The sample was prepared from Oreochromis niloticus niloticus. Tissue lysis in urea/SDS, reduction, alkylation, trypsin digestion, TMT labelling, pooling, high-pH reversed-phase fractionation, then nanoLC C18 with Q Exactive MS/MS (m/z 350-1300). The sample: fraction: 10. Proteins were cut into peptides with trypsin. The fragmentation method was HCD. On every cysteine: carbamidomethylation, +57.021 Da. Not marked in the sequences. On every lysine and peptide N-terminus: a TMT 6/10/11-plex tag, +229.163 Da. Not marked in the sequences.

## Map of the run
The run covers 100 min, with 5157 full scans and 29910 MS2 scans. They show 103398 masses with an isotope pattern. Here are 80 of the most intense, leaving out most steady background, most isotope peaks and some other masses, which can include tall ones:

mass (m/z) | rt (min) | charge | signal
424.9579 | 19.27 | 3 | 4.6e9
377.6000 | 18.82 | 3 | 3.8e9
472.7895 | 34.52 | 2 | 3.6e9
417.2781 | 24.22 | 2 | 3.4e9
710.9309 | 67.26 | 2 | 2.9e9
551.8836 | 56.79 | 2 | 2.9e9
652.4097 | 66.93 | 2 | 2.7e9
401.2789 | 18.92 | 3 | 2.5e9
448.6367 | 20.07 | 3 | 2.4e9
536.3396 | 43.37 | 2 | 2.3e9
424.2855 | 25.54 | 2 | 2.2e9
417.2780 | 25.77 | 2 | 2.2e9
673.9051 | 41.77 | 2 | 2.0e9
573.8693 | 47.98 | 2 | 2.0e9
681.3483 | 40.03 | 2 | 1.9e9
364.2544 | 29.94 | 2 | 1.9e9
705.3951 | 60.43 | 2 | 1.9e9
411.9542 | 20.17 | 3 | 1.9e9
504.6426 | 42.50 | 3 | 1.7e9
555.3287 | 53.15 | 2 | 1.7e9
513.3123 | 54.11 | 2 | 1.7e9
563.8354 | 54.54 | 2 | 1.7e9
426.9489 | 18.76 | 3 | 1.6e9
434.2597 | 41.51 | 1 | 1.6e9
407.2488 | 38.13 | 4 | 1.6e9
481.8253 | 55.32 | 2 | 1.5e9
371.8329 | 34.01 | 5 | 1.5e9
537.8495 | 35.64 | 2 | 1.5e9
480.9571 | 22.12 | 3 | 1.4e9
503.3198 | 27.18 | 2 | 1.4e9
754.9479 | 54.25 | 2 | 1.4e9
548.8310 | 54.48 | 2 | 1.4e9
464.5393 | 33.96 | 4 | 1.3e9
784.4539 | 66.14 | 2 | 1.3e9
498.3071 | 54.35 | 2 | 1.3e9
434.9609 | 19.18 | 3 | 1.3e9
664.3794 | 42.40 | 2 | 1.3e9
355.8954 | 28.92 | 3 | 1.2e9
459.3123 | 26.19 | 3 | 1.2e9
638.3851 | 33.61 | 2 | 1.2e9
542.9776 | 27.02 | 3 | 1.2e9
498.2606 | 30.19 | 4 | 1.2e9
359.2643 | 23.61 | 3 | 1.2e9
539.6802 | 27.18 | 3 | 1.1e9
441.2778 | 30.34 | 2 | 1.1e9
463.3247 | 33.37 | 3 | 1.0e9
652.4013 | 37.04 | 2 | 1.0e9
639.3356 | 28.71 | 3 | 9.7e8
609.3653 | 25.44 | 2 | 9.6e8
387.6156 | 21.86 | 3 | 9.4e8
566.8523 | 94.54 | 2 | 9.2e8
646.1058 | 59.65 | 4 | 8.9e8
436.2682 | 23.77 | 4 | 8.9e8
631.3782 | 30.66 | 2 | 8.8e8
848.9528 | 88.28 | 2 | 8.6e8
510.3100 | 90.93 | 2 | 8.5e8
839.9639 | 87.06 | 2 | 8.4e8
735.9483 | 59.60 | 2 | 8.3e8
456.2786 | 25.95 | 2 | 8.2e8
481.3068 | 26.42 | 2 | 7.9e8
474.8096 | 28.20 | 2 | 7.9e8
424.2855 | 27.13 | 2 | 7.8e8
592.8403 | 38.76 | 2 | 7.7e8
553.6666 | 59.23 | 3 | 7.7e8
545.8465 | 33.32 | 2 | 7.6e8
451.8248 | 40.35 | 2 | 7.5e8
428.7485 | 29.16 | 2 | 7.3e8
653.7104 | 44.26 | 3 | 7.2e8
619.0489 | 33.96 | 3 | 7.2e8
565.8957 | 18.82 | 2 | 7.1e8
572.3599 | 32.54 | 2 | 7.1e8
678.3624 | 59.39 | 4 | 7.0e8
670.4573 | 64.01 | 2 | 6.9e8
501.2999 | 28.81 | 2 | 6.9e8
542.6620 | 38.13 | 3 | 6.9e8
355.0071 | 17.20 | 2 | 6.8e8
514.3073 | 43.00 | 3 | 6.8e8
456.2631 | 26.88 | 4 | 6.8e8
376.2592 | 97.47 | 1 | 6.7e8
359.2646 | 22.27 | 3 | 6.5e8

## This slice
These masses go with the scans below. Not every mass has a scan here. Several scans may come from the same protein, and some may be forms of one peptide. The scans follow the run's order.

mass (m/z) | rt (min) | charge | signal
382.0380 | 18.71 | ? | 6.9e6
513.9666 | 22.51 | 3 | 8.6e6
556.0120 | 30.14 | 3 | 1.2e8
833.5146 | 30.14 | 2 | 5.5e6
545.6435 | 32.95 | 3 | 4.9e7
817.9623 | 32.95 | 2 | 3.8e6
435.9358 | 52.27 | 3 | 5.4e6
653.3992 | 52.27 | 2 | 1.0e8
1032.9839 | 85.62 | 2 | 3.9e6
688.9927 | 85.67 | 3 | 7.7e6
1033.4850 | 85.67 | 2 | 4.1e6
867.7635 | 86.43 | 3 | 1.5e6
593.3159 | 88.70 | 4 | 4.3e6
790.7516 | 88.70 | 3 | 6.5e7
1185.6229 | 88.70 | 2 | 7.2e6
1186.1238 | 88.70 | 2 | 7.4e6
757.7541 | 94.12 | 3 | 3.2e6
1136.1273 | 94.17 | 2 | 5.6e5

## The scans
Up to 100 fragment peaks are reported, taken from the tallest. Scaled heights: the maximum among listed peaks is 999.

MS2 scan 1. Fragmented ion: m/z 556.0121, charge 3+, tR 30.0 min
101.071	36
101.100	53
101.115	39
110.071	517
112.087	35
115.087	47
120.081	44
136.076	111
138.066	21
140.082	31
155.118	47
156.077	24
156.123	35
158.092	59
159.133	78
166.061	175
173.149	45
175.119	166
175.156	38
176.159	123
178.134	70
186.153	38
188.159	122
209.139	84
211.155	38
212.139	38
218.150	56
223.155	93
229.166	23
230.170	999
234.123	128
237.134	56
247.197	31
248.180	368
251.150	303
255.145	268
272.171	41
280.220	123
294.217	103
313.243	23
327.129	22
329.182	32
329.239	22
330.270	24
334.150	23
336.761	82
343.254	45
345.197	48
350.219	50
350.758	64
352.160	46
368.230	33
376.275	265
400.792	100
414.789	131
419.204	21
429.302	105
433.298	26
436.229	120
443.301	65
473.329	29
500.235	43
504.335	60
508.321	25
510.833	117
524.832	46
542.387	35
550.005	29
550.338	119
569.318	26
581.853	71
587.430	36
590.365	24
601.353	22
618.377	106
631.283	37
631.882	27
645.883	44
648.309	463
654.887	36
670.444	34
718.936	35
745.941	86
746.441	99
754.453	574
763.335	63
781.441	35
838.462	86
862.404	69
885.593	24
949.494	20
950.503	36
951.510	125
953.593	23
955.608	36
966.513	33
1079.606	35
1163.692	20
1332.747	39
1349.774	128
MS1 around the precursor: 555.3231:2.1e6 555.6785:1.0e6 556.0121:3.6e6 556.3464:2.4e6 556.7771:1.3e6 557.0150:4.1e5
Identified fragments: 101.071 is immonium Q | 136.076 is immonium Y | 230.170 is intact tag | 294.217 is b1²⁺ | 350.758 is b2²⁺ | 376.275 is y1 | 414.789 is b3²⁺ | 443.301 is b4²⁺ | 504.335 is y2 | 524.832 is b5²⁺ | 550.005 is precursor-H2O³⁺ | 550.338 is precursor-NH3³⁺ | 581.853 is b6²⁺ | 587.430 is b1 | 601.353 is y3-NH3 | 618.377 is y3 | 645.883 is b7²⁺ | 781.441 is y4 | 838.462 is y5 | 885.593 is b4 | 949.494 is y6-NH3 | 966.513 is y6 | 1079.606 is y7
Proposed sequence: KLQGYNQK
Confidence: very strong
From: a variant or close relative of Glutathione S-transferase rho (LOC102075633, A0A669CTM8)

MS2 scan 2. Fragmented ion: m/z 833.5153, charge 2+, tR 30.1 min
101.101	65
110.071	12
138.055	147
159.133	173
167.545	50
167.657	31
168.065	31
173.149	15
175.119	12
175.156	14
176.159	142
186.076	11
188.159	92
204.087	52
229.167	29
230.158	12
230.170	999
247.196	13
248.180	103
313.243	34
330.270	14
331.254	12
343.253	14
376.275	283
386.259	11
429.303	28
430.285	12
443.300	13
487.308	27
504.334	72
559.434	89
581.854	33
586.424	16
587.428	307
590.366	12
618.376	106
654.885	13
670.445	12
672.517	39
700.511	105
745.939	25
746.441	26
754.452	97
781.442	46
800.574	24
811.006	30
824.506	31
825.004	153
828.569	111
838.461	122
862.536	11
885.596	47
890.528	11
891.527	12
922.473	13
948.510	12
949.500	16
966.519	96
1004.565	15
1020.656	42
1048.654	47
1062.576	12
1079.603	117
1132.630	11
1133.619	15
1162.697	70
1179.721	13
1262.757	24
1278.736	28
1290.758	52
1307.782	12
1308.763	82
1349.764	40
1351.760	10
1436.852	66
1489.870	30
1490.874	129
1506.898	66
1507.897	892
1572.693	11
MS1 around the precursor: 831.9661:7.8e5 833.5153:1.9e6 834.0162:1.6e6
Same neutral mass as scan 1, in a different charge state and at about the same time. Recurring here: scan 1's b6²⁺, y1, y2, y3, y4, y5, y6 and y7.
Identified fragments: 230.170 is intact tag | 376.275 is y1 | 443.300 is b4²⁺ | 487.308 is y2-NH3 | 504.334 is y2 | 559.434 is a1 | 581.854 is b6²⁺ | 587.428 is b1 | 618.376 is y3 | 672.517 is a2 | 700.511 is b2 | 781.442 is y4 | 800.574 is a3 | 824.506 is precursor-H2O²⁺ | 825.004 is precursor-NH3²⁺ | 828.569 is b3 | 838.461 is y5 | 885.596 is b4 | 949.500 is y6-NH3 | 966.519 is y6 | 1020.656 is a5 | 1048.654 is b5 | 1062.576 is y7-NH3 | 1079.603 is y7 | 1162.697 is b6 | 1262.757 is a7 | 1290.758 is b7
Proposed sequence: KLQGYNQK
Confidence: very strong
From: a variant or close relative of Glutathione S-transferase rho (LOC102075633, A0A669CTM8)

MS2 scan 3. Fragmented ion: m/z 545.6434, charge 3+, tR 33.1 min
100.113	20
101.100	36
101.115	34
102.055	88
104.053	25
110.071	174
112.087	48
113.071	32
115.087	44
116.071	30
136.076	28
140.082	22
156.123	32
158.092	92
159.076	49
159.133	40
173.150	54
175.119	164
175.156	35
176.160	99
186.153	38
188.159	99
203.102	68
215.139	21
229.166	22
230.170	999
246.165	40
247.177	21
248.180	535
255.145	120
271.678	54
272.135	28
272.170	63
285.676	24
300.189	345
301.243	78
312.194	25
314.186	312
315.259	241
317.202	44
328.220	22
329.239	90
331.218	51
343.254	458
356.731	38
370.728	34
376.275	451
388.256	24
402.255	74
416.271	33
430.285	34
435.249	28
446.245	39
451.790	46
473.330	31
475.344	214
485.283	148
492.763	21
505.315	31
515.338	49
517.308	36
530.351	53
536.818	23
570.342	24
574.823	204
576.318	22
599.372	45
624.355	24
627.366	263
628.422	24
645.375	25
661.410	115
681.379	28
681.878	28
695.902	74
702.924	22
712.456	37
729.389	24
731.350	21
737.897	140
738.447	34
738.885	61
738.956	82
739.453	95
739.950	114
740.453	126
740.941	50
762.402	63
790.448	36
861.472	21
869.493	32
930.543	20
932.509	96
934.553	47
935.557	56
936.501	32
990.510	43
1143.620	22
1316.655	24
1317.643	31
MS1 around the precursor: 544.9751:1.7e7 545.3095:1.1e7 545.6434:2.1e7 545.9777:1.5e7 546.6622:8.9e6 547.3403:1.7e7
Identified fragments: 102.055 is immonium E | 104.053 is immonium M | 112.087 is immonium R-NH3 | 158.092 is y1-NH3 | 175.119 is y1 | 230.170 is intact tag | 255.145 is y2-NH3 | 272.170 is y2 | 317.202 is b1 | 402.255 is b3²⁺ | 451.790 is b4²⁺ | 485.283 is y4 | 517.308 is b5²⁺ | 574.823 is b6²⁺ | 624.355 is b7²⁺ | 681.379 is b8²⁺ | 681.878 is b8²⁺ iso1 | 731.350 is y6
Proposed sequence: SKEVMDVNPR isolated at M+2
Confidence: strong
From: Glutathione S-transferase rho (LOC102075633, A0A669CTM8)

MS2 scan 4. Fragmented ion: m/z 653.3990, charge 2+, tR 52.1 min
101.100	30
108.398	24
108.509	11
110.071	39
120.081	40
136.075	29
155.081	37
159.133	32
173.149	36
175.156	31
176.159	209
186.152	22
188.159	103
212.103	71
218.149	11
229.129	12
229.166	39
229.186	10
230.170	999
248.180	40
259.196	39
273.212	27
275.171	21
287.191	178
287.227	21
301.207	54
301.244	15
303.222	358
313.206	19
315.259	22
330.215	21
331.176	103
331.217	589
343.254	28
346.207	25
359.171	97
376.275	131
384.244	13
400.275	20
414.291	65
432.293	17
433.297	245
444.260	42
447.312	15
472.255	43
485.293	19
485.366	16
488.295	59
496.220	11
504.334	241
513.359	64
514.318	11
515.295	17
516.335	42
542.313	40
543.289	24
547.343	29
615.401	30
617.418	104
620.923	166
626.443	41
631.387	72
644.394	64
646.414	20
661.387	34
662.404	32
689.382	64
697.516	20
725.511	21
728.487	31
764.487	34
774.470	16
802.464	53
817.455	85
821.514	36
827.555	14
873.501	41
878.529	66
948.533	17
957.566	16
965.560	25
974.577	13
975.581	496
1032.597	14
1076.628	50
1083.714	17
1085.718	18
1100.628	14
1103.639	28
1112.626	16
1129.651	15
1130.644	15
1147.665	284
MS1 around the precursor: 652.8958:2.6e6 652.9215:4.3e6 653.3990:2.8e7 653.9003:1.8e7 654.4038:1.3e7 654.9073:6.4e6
Identified fragments: 120.081 is immonium F | 155.081 is int PG | 212.103 is int PGG | 230.170 is intact tag | 303.222 is a1 | 331.217 is b1 | 359.171 is int PGGF | 376.275 is y1 | 400.275 is a2 | 433.297 is y2 | 472.255 is int PGGFL | 485.293 is b3 | 488.295 is y8²⁺ | 504.334 is y3 | 514.318 is a4 | 542.313 is b4 | 543.289 is int PGGFLA | 617.418 is y4 | 644.394 is precursor-H2O²⁺ | 661.387 is a5 | 689.382 is b5 | 764.487 is y5 | 774.470 is a6 | 802.464 is b6 | 821.514 is y6 | 873.501 is b7 | 878.529 is y7 | 975.581 is y8
Proposed sequence: TPGGFLAGK
Confidence: very strong
From: Glutathione S-transferase rho (LOC102075633, A0A669CTM8)

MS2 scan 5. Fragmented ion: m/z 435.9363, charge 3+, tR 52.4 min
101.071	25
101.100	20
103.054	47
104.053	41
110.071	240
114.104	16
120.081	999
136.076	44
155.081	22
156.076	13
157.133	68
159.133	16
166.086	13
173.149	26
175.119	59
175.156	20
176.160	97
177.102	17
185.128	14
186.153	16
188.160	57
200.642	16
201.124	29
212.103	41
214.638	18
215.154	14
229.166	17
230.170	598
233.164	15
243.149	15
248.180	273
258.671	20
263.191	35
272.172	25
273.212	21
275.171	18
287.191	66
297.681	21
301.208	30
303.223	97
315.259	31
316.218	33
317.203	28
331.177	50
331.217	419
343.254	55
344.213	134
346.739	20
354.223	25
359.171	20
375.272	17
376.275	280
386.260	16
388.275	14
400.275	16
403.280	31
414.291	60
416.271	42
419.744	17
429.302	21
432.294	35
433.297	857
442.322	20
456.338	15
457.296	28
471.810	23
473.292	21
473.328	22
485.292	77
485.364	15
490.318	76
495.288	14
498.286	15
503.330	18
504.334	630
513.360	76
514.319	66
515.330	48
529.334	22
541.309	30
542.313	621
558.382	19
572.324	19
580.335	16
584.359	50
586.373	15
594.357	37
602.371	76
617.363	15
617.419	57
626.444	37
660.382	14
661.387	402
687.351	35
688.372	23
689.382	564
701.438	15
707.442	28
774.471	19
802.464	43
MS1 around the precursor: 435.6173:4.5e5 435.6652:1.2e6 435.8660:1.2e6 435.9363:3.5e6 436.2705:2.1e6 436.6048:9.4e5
Same neutral mass as scan 4, in a different charge state and at about the same time. The peaks in common include scan 4's b3, b4, b5, b6, y1, y2, y3 and y4.
Identified fragments: 120.081 is immonium F | 155.081 is int PG | 157.133 is int LA-CO | 185.128 is int LA | 212.103 is int PGG | 230.170 is intact tag | 303.223 is a1 | 331.217 is b1 | 359.171 is int PGGF | 376.275 is y1 | 400.275 is a2 | 416.271 is y2-NH3 | 433.297 is y2 | 457.296 is a3 | 485.292 is b3 | 504.334 is y3 | 514.319 is a4 | 542.313 is b4 | 617.419 is y4 | 661.387 is a5 | 689.382 is b5 | 774.471 is a6 | 802.464 is b6
Proposed sequence: TPGGFLAGK
Confidence: very strong
From: Glutathione S-transferase rho (LOC102075633, A0A669CTM8)

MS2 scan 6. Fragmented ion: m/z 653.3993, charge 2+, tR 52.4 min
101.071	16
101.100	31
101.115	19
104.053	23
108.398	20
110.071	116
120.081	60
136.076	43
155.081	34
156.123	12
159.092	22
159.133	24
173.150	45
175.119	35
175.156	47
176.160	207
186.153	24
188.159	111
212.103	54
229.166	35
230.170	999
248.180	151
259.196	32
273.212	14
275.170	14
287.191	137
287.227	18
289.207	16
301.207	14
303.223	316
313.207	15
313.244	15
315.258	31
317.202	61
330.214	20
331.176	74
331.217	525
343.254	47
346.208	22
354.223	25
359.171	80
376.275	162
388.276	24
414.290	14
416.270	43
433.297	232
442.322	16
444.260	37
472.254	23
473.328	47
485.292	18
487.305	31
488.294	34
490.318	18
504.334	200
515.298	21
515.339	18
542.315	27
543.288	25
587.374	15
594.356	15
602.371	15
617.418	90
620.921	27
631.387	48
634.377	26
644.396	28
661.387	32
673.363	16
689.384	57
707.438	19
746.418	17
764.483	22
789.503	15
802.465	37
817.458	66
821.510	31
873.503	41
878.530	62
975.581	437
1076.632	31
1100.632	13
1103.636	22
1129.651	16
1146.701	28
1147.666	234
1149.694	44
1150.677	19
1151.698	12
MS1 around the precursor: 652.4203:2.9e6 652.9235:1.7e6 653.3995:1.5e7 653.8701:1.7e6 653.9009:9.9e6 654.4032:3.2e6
Same precursor as scan 4 and at about the same time. Shared peaks include that scan's y2, y3, y4, y5, y6, y7, y8 and y8²⁺.
Identified fragments: 120.081 is immonium F | 212.103 is int PGG | 230.170 is intact tag | 303.223 is a1 | 331.217 is b1 | 359.171 is int PGGF | 376.275 is y1 | 416.270 is y2-NH3 | 433.297 is y2 | 472.254 is int PGGFL | 485.292 is b3 | 487.305 is y3-NH3 | 488.294 is y8²⁺ | 504.334 is y3 | 542.315 is b4 | 543.288 is int PGGFLA | 617.418 is y4 | 644.396 is precursor-H2O²⁺ | 661.387 is a5 | 689.384 is b5 | 764.483 is y5 | 802.465 is b6 | 821.510 is y6 | 873.503 is b7 | 878.530 is y7 | 975.581 is y8
Proposed sequence: TPGGFLAGK
Confidence: very strong
From: Glutathione S-transferase rho (LOC102075633, A0A669CTM8)

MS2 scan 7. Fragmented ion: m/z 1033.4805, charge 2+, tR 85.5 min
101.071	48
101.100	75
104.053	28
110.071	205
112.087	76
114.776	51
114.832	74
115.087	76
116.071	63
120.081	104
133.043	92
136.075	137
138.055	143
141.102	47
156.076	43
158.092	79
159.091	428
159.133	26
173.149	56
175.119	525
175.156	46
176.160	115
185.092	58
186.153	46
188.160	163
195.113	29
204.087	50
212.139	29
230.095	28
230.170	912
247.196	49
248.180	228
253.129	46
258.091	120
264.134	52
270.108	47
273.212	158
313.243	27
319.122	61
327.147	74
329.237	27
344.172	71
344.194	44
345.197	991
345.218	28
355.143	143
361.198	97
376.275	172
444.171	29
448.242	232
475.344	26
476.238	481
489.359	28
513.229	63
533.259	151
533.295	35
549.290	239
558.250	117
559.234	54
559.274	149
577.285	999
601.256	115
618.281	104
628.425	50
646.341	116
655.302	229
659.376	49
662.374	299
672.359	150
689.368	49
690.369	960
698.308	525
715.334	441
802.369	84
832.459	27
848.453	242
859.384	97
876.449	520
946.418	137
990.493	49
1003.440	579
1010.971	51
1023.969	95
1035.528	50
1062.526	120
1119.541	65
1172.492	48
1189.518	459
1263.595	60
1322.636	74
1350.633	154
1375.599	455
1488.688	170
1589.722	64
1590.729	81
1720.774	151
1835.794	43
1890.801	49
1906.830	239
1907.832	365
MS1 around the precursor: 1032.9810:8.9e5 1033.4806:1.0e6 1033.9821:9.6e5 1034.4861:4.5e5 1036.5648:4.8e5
Identified fragments: 104.053 is immonium M | 112.087 is immonium R-NH3 | 133.043 is immonium C(cam) | 158.092 is y1-NH3 | 159.091 is immonium W | 175.119 is y1 | 185.092 is int SP | 195.113 is int PP | 230.095 is int PC-CO | 230.170 is intact tag | 258.091 is int PC | 344.172 is y2-NH3 | 345.197 is b1 | 355.143 is int PPC | 361.198 is y2 | 444.171 is int PCW | 448.242 is a2 | 476.238 is b2 | 549.290 is a3 | 559.274 is b3-H2O | 577.285 is b3 | 601.256 is y4-NH3 | 618.281 is y4 | 662.374 is a4 | 672.359 is b4-H2O | 690.369 is b4 | 698.308 is y5-NH3 | 715.334 is y5 | 802.369 is y6 | 848.453 is a5 | 859.384 is y7 | 876.449 is b5 | 946.418 is y8 | 1003.440 is y9 | 1023.969 is precursor-H2O²⁺ | 1062.526 is b6 | 1119.541 is b7 | 1172.492 is y10-NH3 | 1189.518 is y10 | 1263.595 is b9 | 1322.636 is a10 | 1350.633 is b10 | 1375.599 is y11 | 1488.688 is y12 | 1589.722 is y13 | 1590.729 is y13 iso1 | 1720.774 is y14
Proposed sequence: DMTLWWGSGSPPCWR isolated at M+1
Confidence: very strong
From: Glutathione S-transferase rho (LOC102075633, A0A669CTM8)

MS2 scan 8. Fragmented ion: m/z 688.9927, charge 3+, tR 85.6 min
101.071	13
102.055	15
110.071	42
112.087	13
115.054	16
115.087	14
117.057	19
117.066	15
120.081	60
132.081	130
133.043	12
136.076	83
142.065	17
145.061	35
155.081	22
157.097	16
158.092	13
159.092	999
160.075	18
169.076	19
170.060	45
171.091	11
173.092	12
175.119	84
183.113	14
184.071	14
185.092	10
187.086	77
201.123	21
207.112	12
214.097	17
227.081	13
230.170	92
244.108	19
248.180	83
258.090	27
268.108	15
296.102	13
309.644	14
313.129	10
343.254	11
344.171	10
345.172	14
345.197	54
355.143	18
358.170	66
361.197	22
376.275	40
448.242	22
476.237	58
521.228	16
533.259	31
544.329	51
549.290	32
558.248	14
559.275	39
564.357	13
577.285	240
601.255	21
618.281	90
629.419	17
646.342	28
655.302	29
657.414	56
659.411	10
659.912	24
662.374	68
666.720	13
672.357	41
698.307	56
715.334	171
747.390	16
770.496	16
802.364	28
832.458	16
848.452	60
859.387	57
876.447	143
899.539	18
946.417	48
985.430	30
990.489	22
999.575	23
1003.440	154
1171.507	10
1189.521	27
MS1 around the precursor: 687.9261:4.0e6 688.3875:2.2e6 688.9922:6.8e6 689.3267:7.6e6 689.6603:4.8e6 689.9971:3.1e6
Identified fragments: 112.087 is immonium R-NH3 | 117.066 is int GS-CO | 133.043 is immonium C(cam) | 145.061 is int GS | 157.097 is int SP-CO | 158.092 is y1-NH3 | 159.092 is immonium W | 175.119 is y1 | 185.092 is int SP | 230.170 is intact tag | 244.108 is int WG | 258.090 is int PC | 309.644 is y4²⁺ | 344.171 is y2-NH3 | 345.197 is b1 | 355.143 is int PPC | 358.170 is y5²⁺ | 361.197 is y2 | 448.242 is a2 | 476.237 is b2 | 521.228 is y3 | 549.290 is a3 | 559.275 is b3-H2O | 577.285 is b3 | 601.255 is y4-NH3 | 618.281 is y4 | 672.357 is b4-H2O | 698.307 is y5-NH3 | 715.334 is y5 | 802.364 is y6 | 848.452 is a5 | 859.387 is y7 | 876.447 is b5 | 946.417 is y8 | 985.430 is y9-H2O | 1003.440 is y9 | 1171.507 is y10-H2O | 1189.521 is y10
Proposed sequence: DMTLWWGSGSPPCWR
Confidence: very strong
From: Glutathione S-transferase rho (LOC102075633, A0A669CTM8)

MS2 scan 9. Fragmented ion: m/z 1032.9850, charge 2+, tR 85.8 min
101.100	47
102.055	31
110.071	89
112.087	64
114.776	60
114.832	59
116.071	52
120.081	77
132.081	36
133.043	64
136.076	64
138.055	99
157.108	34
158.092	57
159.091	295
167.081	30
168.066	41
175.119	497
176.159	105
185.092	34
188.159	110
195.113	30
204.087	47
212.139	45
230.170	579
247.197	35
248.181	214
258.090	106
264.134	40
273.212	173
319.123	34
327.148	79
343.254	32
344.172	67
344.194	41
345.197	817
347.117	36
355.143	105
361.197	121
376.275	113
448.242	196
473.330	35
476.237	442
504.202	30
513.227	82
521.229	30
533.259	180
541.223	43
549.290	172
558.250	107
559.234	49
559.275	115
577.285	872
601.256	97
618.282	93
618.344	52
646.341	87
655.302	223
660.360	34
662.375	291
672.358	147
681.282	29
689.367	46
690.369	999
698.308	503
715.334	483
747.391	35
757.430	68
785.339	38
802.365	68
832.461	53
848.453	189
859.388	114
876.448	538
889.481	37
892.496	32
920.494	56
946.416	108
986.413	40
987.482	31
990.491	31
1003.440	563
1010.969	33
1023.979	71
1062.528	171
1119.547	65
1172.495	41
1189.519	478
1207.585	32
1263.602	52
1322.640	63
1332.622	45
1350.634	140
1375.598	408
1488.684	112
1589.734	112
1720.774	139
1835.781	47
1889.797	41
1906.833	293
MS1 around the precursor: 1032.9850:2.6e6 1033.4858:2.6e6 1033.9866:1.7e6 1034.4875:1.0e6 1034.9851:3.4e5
Same neutral mass as scan 8, at another charge and at about the same time. Shared peaks include that scan's y3, y4, y5, y6, y7, y8, y9 and y10.
Identified fragments: 112.087 is immonium R-NH3 | 133.043 is immonium C(cam) | 157.108 is y1-H2O | 158.092 is y1-NH3 | 159.091 is immonium W | 167.081 is int SP-H2O | 175.119 is y1 | 185.092 is int SP | 195.113 is int PP | 230.170 is intact tag | 258.090 is int PC | 319.123 is int CW-CO | 344.172 is y2-NH3 | 345.197 is b1 | 347.117 is int CW | 355.143 is int PPC | 361.197 is y2 | 448.242 is a2 | 476.237 is b2 | 504.202 is y3-NH3 | 521.229 is y3 | 541.223 is int PPCW | 549.290 is a3 | 559.275 is b3-H2O | 577.285 is b3 | 601.256 is y4-NH3 | 618.282 is y4 | 662.375 is a4 | 672.358 is b4-H2O | 690.369 is b4 | 698.308 is y5-NH3 | 715.334 is y5 | 785.339 is y6-NH3 | 802.365 is y6 | 848.453 is a5 | 859.388 is y7 | 876.448 is b5 | 946.416 is y8 | 986.413 is y9-NH3 | 1003.440 is y9 | 1023.979 is precursor-H2O²⁺ | 1062.528 is b6 | 1119.547 is b7 | 1172.495 is y10-NH3 | 1189.519 is y10 | 1263.602 is b9 | 1322.640 is a10 | 1332.622 is b10-H2O | 1350.634 is b10 | 1375.598 is y11 | 1488.684 is y12 | 1589.734 is y13 | 1720.774 is y14
Proposed sequence: DMTLWWGSGSPPCWR
Confidence: very strong
From: Glutathione S-transferase rho (LOC102075633, A0A669CTM8)

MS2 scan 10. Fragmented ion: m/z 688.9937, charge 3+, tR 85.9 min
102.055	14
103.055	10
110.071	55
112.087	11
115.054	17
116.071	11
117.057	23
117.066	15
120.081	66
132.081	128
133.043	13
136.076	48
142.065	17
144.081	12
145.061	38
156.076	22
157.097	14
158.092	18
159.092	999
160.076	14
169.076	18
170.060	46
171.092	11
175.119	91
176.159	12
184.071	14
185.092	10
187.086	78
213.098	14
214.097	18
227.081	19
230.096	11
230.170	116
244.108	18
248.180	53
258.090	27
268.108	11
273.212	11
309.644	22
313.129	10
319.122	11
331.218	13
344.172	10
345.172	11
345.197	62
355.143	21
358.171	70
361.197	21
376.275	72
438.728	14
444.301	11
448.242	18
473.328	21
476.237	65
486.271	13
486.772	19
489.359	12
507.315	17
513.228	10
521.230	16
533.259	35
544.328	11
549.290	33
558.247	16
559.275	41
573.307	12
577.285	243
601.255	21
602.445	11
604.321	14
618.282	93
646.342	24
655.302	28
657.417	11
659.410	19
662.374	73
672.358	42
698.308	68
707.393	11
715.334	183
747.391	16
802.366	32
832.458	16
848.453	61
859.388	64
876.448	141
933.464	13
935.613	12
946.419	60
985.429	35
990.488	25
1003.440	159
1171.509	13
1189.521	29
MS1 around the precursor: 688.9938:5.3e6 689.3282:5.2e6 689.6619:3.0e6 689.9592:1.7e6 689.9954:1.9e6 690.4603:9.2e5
Same precursor as scan 8 and at about the same time. Recurring here: scan 8's y4²⁺, y5, y5²⁺, y6, y7, y8, y9 and y10.
Identified fragments: 112.087 is immonium R-NH3 | 117.066 is int GS-CO | 133.043 is immonium C(cam) | 145.061 is int GS | 157.097 is int SP-CO | 158.092 is y1-NH3 | 159.092 is immonium W | 175.119 is y1 | 185.092 is int SP | 230.096 is int PC-CO | 230.170 is intact tag | 244.108 is int WG | 258.090 is int PC | 309.644 is y4²⁺ | 344.172 is y2-NH3 | 345.197 is b1 | 355.143 is int PPC | 358.171 is y5²⁺ | 361.197 is y2 | 448.242 is a2 | 476.237 is b2 | 521.230 is y3 | 549.290 is a3 | 559.275 is b3-H2O | 577.285 is b3 | 601.255 is y4-NH3 | 618.282 is y4 | 672.358 is b4-H2O | 698.308 is y5-NH3 | 715.334 is y5 | 802.366 is y6 | 848.453 is a5 | 859.388 is y7 | 876.448 is b5 | 946.419 is y8 | 985.429 is y9-H2O | 1003.440 is y9 | 1171.509 is y10-H2O | 1189.521 is y10
Proposed sequence: DMTLWWGSGSPPCWR
Confidence: very strong
From: Glutathione S-transferase rho (LOC102075633, A0A669CTM8)

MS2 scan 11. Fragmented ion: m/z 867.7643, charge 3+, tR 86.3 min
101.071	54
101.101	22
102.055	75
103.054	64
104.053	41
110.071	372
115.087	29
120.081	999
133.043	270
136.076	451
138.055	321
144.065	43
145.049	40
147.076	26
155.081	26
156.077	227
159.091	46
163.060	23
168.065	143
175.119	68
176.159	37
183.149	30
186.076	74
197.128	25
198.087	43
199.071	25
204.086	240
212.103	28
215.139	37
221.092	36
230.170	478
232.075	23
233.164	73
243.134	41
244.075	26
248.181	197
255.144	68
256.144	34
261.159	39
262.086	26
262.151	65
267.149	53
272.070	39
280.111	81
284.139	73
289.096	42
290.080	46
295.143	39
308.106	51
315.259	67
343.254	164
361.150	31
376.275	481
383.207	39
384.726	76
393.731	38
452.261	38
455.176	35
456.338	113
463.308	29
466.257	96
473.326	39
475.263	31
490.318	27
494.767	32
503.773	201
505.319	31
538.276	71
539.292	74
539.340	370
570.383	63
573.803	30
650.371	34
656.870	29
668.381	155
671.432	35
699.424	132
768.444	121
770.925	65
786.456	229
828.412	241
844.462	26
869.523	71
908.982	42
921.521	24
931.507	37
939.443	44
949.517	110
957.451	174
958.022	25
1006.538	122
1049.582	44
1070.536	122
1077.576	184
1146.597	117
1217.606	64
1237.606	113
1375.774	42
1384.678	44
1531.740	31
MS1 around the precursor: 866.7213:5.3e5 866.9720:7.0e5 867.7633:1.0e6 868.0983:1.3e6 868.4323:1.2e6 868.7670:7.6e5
Identified fragments: 102.055 is immonium E | 120.081 is immonium F | 133.043 is immonium C(cam) | 136.076 is immonium Y | 215.139 is int LE-CO | 221.092 is int YG | 230.170 is intact tag | 232.075 is int AC | 233.164 is int FL-CO | 243.134 is int LE | 261.159 is int FL | 262.086 is int EC-CO | 267.149 is int FF-CO | 272.070 is int EC-H2O | 280.111 is int CF-CO | 289.096 is int GAC | 290.080 is int EC | 295.143 is int FF | 308.106 is int CF | 315.259 is a1 | 343.254 is b1 | 376.275 is y1 | 455.176 is int CFF | 456.338 is b2 | 539.340 is y2 | 570.383 is b3 | 650.371 is y3-H2O | 668.381 is y3 | 671.432 is a4 | 699.424 is b4 | 768.444 is b5-H2O | 786.456 is b5 | 828.412 is y4 | 921.521 is a6 | 931.507 is b6-H2O | 939.443 is y5-H2O | 949.517 is b6 | 957.451 is y5 | 1006.538 is b7 | 1049.582 is a8 | 1070.536 is y6 | 1077.576 is b8 | 1217.606 is y7 | 1237.606 is b9 | 1384.678 is b10 | 1531.740 is b11
Proposed sequence: IINESYGACFFLECEYK
Confidence: very strong
From: Glutathione S-transferase rho (LOC102075633, A0A669CTM8)

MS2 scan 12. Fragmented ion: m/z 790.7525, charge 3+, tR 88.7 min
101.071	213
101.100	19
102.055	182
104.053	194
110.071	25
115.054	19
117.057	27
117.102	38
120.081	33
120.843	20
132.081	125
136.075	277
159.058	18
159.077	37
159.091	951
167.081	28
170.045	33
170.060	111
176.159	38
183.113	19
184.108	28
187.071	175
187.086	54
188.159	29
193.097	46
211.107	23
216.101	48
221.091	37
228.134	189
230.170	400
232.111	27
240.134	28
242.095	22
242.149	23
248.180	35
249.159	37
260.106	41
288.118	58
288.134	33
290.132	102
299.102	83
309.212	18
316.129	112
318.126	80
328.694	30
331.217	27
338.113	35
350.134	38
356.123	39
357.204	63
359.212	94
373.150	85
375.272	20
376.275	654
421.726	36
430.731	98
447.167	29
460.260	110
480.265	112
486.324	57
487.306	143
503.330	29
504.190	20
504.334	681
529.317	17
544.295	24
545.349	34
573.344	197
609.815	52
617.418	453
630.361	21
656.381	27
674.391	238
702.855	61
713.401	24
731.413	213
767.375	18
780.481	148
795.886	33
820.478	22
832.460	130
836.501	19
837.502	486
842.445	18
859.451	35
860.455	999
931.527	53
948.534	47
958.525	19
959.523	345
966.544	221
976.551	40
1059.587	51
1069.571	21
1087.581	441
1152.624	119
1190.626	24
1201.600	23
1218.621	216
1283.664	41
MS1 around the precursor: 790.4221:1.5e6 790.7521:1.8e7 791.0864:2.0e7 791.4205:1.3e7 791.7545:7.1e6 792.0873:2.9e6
Identified fragments: 101.071 is immonium Q | 102.055 is immonium E | 104.053 is immonium M | 136.075 is immonium Y | 159.077 is int TG | 159.091 is immonium W | 187.071 is int GE | 193.097 is int GY-CO | 221.091 is int GY | 228.134 is int VQ | 230.170 is intact tag | 232.111 is int QM-CO | 242.149 is int LQ | 260.106 is int QM | 288.118 is int TGE | 288.134 is int WE-CO | 290.132 is int MW-CO | 309.212 is y3²⁺ | 316.129 is int WE | 318.126 is int MW | 331.217 is a1 | 350.134 is int EGY | 359.212 is b1 | 373.150 is int WEG | 376.275 is y1 | 447.167 is int MWE | 460.260 is b2 | 486.324 is y2-H2O | 487.306 is y2-NH3 | 504.190 is int MWEG | 504.334 is y2 | 545.349 is a3 | 573.344 is b3 | 617.418 is y3 | 656.381 is b4-H2O | 674.391 is b4 | 713.401 is b5-H2O | 731.413 is b5 | 780.481 is y4 | 820.478 is y5-NH3 | 832.460 is a6 | 837.502 is y5 | 842.445 is b6-H2O | 860.455 is b6 | 931.527 is a7 | 948.534 is y6-H2O | 959.523 is b7 | 966.544 is y6 | 1059.587 is a8 | 1069.571 is b8-H2O | 1087.581 is b8 | 1152.624 is y7 | 1190.626 is a9 | 1201.600 is b9-NH3 | 1218.621 is b9 | 1283.664 is y8
Proposed sequence: ETLTGEVQMWEGYLQK
Confidence: very strong
From: Glutathione S-transferase rho (LOC102075633, A0A669CTM8)

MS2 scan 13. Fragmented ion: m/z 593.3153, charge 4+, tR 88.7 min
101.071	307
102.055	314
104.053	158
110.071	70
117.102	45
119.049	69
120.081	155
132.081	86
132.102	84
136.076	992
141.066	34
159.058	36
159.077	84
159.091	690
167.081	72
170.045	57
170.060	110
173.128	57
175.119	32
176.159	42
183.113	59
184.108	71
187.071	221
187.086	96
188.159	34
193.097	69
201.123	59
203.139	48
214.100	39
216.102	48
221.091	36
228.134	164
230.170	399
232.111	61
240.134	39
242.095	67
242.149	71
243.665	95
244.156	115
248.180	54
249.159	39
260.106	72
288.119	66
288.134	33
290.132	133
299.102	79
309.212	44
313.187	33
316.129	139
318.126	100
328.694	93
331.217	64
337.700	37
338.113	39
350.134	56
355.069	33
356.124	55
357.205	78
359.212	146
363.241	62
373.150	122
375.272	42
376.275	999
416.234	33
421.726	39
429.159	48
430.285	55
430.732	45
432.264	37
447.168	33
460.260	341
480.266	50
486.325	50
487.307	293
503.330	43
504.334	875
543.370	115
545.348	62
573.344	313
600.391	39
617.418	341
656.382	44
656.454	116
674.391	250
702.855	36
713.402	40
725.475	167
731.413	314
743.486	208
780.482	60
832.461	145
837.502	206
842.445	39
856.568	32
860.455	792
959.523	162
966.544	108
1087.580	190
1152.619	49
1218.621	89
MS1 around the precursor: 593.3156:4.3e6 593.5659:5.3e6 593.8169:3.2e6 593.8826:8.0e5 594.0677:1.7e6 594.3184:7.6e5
Same neutral mass as scan 12, at another charge and at about the same time. Recurring here: that scan's y1, y2, y3, y3²⁺, y4, y5, y6 and y7.
Identified fragments: 101.071 is immonium Q | 102.055 is immonium E | 104.053 is immonium M | 136.076 is immonium Y | 141.066 is int TG-H2O | 159.077 is int TG | 159.091 is immonium W | 187.071 is int GE | 193.097 is int GY-CO | 221.091 is int GY | 228.134 is int VQ | 230.170 is intact tag | 232.111 is int QM-CO | 242.149 is int LQ | 244.156 is y2-NH3²⁺ | 260.106 is int QM | 288.119 is int TGE | 288.134 is int WE-CO | 290.132 is int MW-CO | 309.212 is y3²⁺ | 316.129 is int WE | 318.126 is int MW | 331.217 is a1 | 350.134 is int EGY | 359.212 is b1 | 373.150 is int WEG | 376.275 is y1 | 429.159 is int MWE-H2O | 432.264 is a2 | 447.168 is int MWE | 460.260 is b2 | 486.325 is y2-H2O | 487.307 is y2-NH3 | 504.334 is y2 | 545.348 is a3 | 573.344 is b3 | 600.391 is y3-NH3 | 617.418 is y3 | 656.382 is b4-H2O | 674.391 is b4 | 713.402 is b5-H2O | 731.413 is b5 | 780.482 is y4 | 832.461 is a6 | 837.502 is y5 | 842.445 is b6-H2O | 860.455 is b6 | 959.523 is b7 | 966.544 is y6 | 1087.580 is b8 | 1152.619 is y7 | 1218.621 is b9
Proposed sequence: ETLTGEVQMWEGYLQK
Confidence: very strong
From: Glutathione S-transferase rho (LOC102075633, A0A669CTM8)

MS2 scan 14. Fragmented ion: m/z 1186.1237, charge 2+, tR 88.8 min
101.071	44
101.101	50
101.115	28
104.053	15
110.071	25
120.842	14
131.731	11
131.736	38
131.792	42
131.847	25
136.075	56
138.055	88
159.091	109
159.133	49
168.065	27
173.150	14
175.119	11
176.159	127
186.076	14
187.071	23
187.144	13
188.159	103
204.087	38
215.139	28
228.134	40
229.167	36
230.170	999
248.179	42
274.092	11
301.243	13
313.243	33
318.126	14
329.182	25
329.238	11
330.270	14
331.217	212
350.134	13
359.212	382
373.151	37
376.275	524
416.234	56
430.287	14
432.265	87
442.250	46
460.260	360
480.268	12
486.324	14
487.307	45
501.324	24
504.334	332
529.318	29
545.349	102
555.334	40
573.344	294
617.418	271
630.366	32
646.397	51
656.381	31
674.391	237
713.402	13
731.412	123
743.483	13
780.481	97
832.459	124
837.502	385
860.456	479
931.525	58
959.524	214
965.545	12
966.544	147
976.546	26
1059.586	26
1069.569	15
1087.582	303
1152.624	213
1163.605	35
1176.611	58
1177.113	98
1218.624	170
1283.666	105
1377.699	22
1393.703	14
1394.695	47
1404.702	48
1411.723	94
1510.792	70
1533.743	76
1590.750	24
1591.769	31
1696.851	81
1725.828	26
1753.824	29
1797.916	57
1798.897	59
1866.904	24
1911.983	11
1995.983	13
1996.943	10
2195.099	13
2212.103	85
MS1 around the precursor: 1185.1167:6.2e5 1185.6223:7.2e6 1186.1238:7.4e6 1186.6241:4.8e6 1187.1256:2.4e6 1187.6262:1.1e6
Identified fragments: 101.071 is immonium Q | 104.053 is immonium M | 136.075 is immonium Y | 159.091 is immonium W | 187.071 is int GE | 187.144 is int TL-CO | 215.139 is int TL | 228.134 is int VQ | 230.170 is intact tag | 318.126 is int MW | 331.217 is a1 | 350.134 is int EGY | 359.212 is b1 | 373.151 is int WEG | 376.275 is y1 | 432.265 is a2 | 442.250 is b2-H2O | 460.260 is b2 | 486.324 is y2-H2O | 487.307 is y2-NH3 | 504.334 is y2 | 545.349 is a3 | 555.334 is b3-H2O | 573.344 is b3 | 617.418 is y3 | 646.397 is a4 | 656.381 is b4-H2O | 674.391 is b4 | 713.402 is b5-H2O | 731.412 is b5 | 780.481 is y4 | 832.459 is a6 | 837.502 is y5 | 860.456 is b6 | 931.525 is a7 | 959.524 is b7 | 966.544 is y6 | 1059.586 is a8 | 1069.569 is b8-H2O | 1087.582 is b8 | 1152.624 is y7 | 1176.611 is precursor-H2O²⁺ | 1177.113 is precursor-NH3²⁺ | 1218.624 is b9 | 1283.666 is y8 | 1393.703 is y9-H2O | 1394.695 is y9-NH3 | 1404.702 is b10 | 1411.723 is y9 | 1510.792 is y10 | 1533.743 is b11 | 1696.851 is y12 | 1725.828 is a13 | 1753.824 is b13 | 1797.916 is y13 | 1866.904 is b14
Proposed sequence: ETLTGEVQMWEGYLQK isolated at M+1
Confidence: very strong
From: Glutathione S-transferase rho (LOC102075633, A0A669CTM8)

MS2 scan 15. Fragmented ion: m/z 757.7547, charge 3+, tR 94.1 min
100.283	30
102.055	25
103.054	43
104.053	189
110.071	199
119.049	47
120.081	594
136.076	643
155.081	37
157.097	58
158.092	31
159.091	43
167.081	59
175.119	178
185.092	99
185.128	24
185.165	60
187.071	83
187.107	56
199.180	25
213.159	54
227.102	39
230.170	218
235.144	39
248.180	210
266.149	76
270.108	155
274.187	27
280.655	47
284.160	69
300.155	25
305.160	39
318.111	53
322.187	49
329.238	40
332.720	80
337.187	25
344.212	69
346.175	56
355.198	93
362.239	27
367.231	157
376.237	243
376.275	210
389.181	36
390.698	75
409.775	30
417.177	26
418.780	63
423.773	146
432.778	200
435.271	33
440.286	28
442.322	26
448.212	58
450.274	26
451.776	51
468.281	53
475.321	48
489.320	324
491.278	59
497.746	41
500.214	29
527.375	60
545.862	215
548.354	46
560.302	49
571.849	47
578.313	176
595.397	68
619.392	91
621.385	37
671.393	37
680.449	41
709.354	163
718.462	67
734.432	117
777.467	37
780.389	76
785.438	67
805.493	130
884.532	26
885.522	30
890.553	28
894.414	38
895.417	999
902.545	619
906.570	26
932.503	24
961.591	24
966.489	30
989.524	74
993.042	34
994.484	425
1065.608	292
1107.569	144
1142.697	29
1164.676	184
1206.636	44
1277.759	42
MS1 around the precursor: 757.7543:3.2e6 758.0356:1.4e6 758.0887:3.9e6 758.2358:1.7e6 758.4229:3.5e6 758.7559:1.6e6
Identified fragments: 104.053 is immonium M | 120.081 is immonium F | 136.076 is immonium Y | 157.097 is int PS-CO | 158.092 is y1-NH3 | 167.081 is int PS-H2O | 175.119 is y1 | 185.092 is int PS | 185.128 is int AL | 185.165 is int VI-CO | 187.071 is int AD | 187.107 is int SV | 213.159 is int VI | 230.170 is intact tag | 266.149 is int PSV-H2O | 284.160 is int PSV | 305.160 is y2-NH3 | 318.111 is int MAD | 322.187 is y2 | 344.212 is b1 | 355.198 is int PSVA | 417.177 is int MADV | 435.271 is y3 | 451.776 is y8²⁺ | 468.281 is int PSVAL | 491.278 is b2 | 548.354 is y4 | 560.302 is b3-H2O | 578.313 is b3 | 619.392 is y5 | 709.354 is b4 | 718.462 is y6 | 780.389 is b5 | 805.493 is y7 | 884.532 is y8-H2O | 885.522 is y8-NH3 | 895.417 is b6 | 902.545 is y8 | 966.489 is a7 | 994.484 is b7 | 1065.608 is y9 | 1107.569 is b8 | 1164.676 is y10 | 1206.636 is b9 | 1277.759 is y11
Proposed sequence: NFSMADVIVYPSVALLFR
Confidence: very strong
From: Glutathione S-transferase rho (LOC102075633, A0A669CTM8)

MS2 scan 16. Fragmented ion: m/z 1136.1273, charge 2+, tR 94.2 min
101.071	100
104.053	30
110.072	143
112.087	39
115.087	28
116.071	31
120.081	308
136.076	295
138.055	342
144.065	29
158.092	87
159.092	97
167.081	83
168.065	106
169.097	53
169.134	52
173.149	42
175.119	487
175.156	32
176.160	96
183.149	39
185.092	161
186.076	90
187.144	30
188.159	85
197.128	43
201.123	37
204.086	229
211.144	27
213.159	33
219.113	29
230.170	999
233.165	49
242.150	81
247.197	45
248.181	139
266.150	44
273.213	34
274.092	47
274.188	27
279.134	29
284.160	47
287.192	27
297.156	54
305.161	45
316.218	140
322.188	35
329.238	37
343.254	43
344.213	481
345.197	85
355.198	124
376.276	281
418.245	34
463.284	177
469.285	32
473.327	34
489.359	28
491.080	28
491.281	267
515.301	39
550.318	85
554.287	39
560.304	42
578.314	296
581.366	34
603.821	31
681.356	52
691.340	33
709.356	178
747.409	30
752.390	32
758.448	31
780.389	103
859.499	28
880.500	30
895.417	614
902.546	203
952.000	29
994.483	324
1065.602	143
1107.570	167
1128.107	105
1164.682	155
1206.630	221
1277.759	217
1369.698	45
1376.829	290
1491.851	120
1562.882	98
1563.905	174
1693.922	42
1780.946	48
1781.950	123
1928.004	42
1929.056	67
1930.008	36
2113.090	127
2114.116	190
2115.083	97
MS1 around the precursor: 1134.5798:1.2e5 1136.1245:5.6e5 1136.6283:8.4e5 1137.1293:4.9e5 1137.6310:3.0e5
Same neutral mass as scan 15, at another charge and at about the same time. The peaks in common include that scan's b8, b9, y1, y2, y8, y9, y10 and y11.
Identified fragments: 104.053 is immonium M | 112.087 is immonium R-NH3 | 120.081 is immonium F | 136.076 is immonium Y | 158.092 is y1-NH3 | 167.081 is int PS-H2O | 175.119 is y1 | 185.092 is int PS | 213.159 is int VI | 230.170 is intact tag | 266.150 is int PSV-H2O | 284.160 is int PSV | 305.161 is y2-NH3 | 316.218 is a1 | 322.188 is y2 | 344.213 is b1 | 355.198 is int PSVA | 418.245 is y3-NH3 | 463.284 is a2 | 491.281 is b2 | 550.318 is a3 | 560.304 is b3-H2O | 578.314 is b3 | 581.366 is int PSVALL | 681.356 is a4 | 691.340 is b4-H2O | 709.356 is b4 | 752.390 is a5 | 780.389 is b5 | 895.417 is b6 | 902.546 is y8 | 994.483 is b7 | 1065.602 is y9 | 1107.570 is b8 | 1164.682 is y10 | 1206.630 is b9 | 1277.759 is y11 | 1369.698 is b10 | 1376.829 is y12 | 1491.851 is y13 | 1562.882 is y14 | 1693.922 is y15 | 1780.946 is y16
Proposed sequence: NFSMADVIVYPSVALLFR
Confidence: very strong
From: Glutathione S-transferase rho (LOC102075633, A0A669CTM8)

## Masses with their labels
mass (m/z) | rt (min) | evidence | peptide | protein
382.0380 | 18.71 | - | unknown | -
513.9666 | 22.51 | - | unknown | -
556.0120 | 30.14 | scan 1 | KLQGYNQK | a variant or close relative of Glutathione S-transferase rho (A0A669CTM8)
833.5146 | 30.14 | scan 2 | KLQGYNQK | a variant or close relative of Glutathione S-transferase rho (A0A669CTM8)
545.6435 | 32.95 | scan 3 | SKEVMDVNPR isolated at M+2 | Glutathione S-transferase rho (A0A669CTM8)
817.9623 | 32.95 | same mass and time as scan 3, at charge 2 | SKEVMDVNPR isolated at M+2 | Glutathione S-transferase rho (A0A669CTM8)
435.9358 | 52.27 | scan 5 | TPGGFLAGK | Glutathione S-transferase rho (A0A669CTM8)
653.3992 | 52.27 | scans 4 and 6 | TPGGFLAGK | Glutathione S-transferase rho (A0A669CTM8)
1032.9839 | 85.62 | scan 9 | DMTLWWGSGSPPCWR | Glutathione S-transferase rho (A0A669CTM8)
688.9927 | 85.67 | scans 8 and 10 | DMTLWWGSGSPPCWR | Glutathione S-transferase rho (A0A669CTM8)
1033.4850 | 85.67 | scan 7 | DMTLWWGSGSPPCWR isolated at M+1 | Glutathione S-transferase rho (A0A669CTM8)
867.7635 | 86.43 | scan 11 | IINESYGACFFLECEYK | Glutathione S-transferase rho (A0A669CTM8)
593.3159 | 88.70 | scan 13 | ETLTGEVQMWEGYLQK | Glutathione S-transferase rho (A0A669CTM8)
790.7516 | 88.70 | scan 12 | ETLTGEVQMWEGYLQK | Glutathione S-transferase rho (A0A669CTM8)
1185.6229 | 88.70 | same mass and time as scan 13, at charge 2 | ETLTGEVQMWEGYLQK | Glutathione S-transferase rho (A0A669CTM8)
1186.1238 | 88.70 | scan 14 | ETLTGEVQMWEGYLQK isolated at M+1 | Glutathione S-transferase rho (A0A669CTM8)
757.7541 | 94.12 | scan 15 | NFSMADVIVYPSVALLFR | Glutathione S-transferase rho (A0A669CTM8)
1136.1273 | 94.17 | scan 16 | NFSMADVIVYPSVALLFR | Glutathione S-transferase rho (A0A669CTM8)

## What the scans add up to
- Scans 1, 2, 3, 4, 5, 6, 7, 8, 9, 10, 11, 12, 13, 14, 15 and 16: 7 peptides of Glutathione S-transferase rho (LOC102075633, A0A669CTM8) or of its close relatives.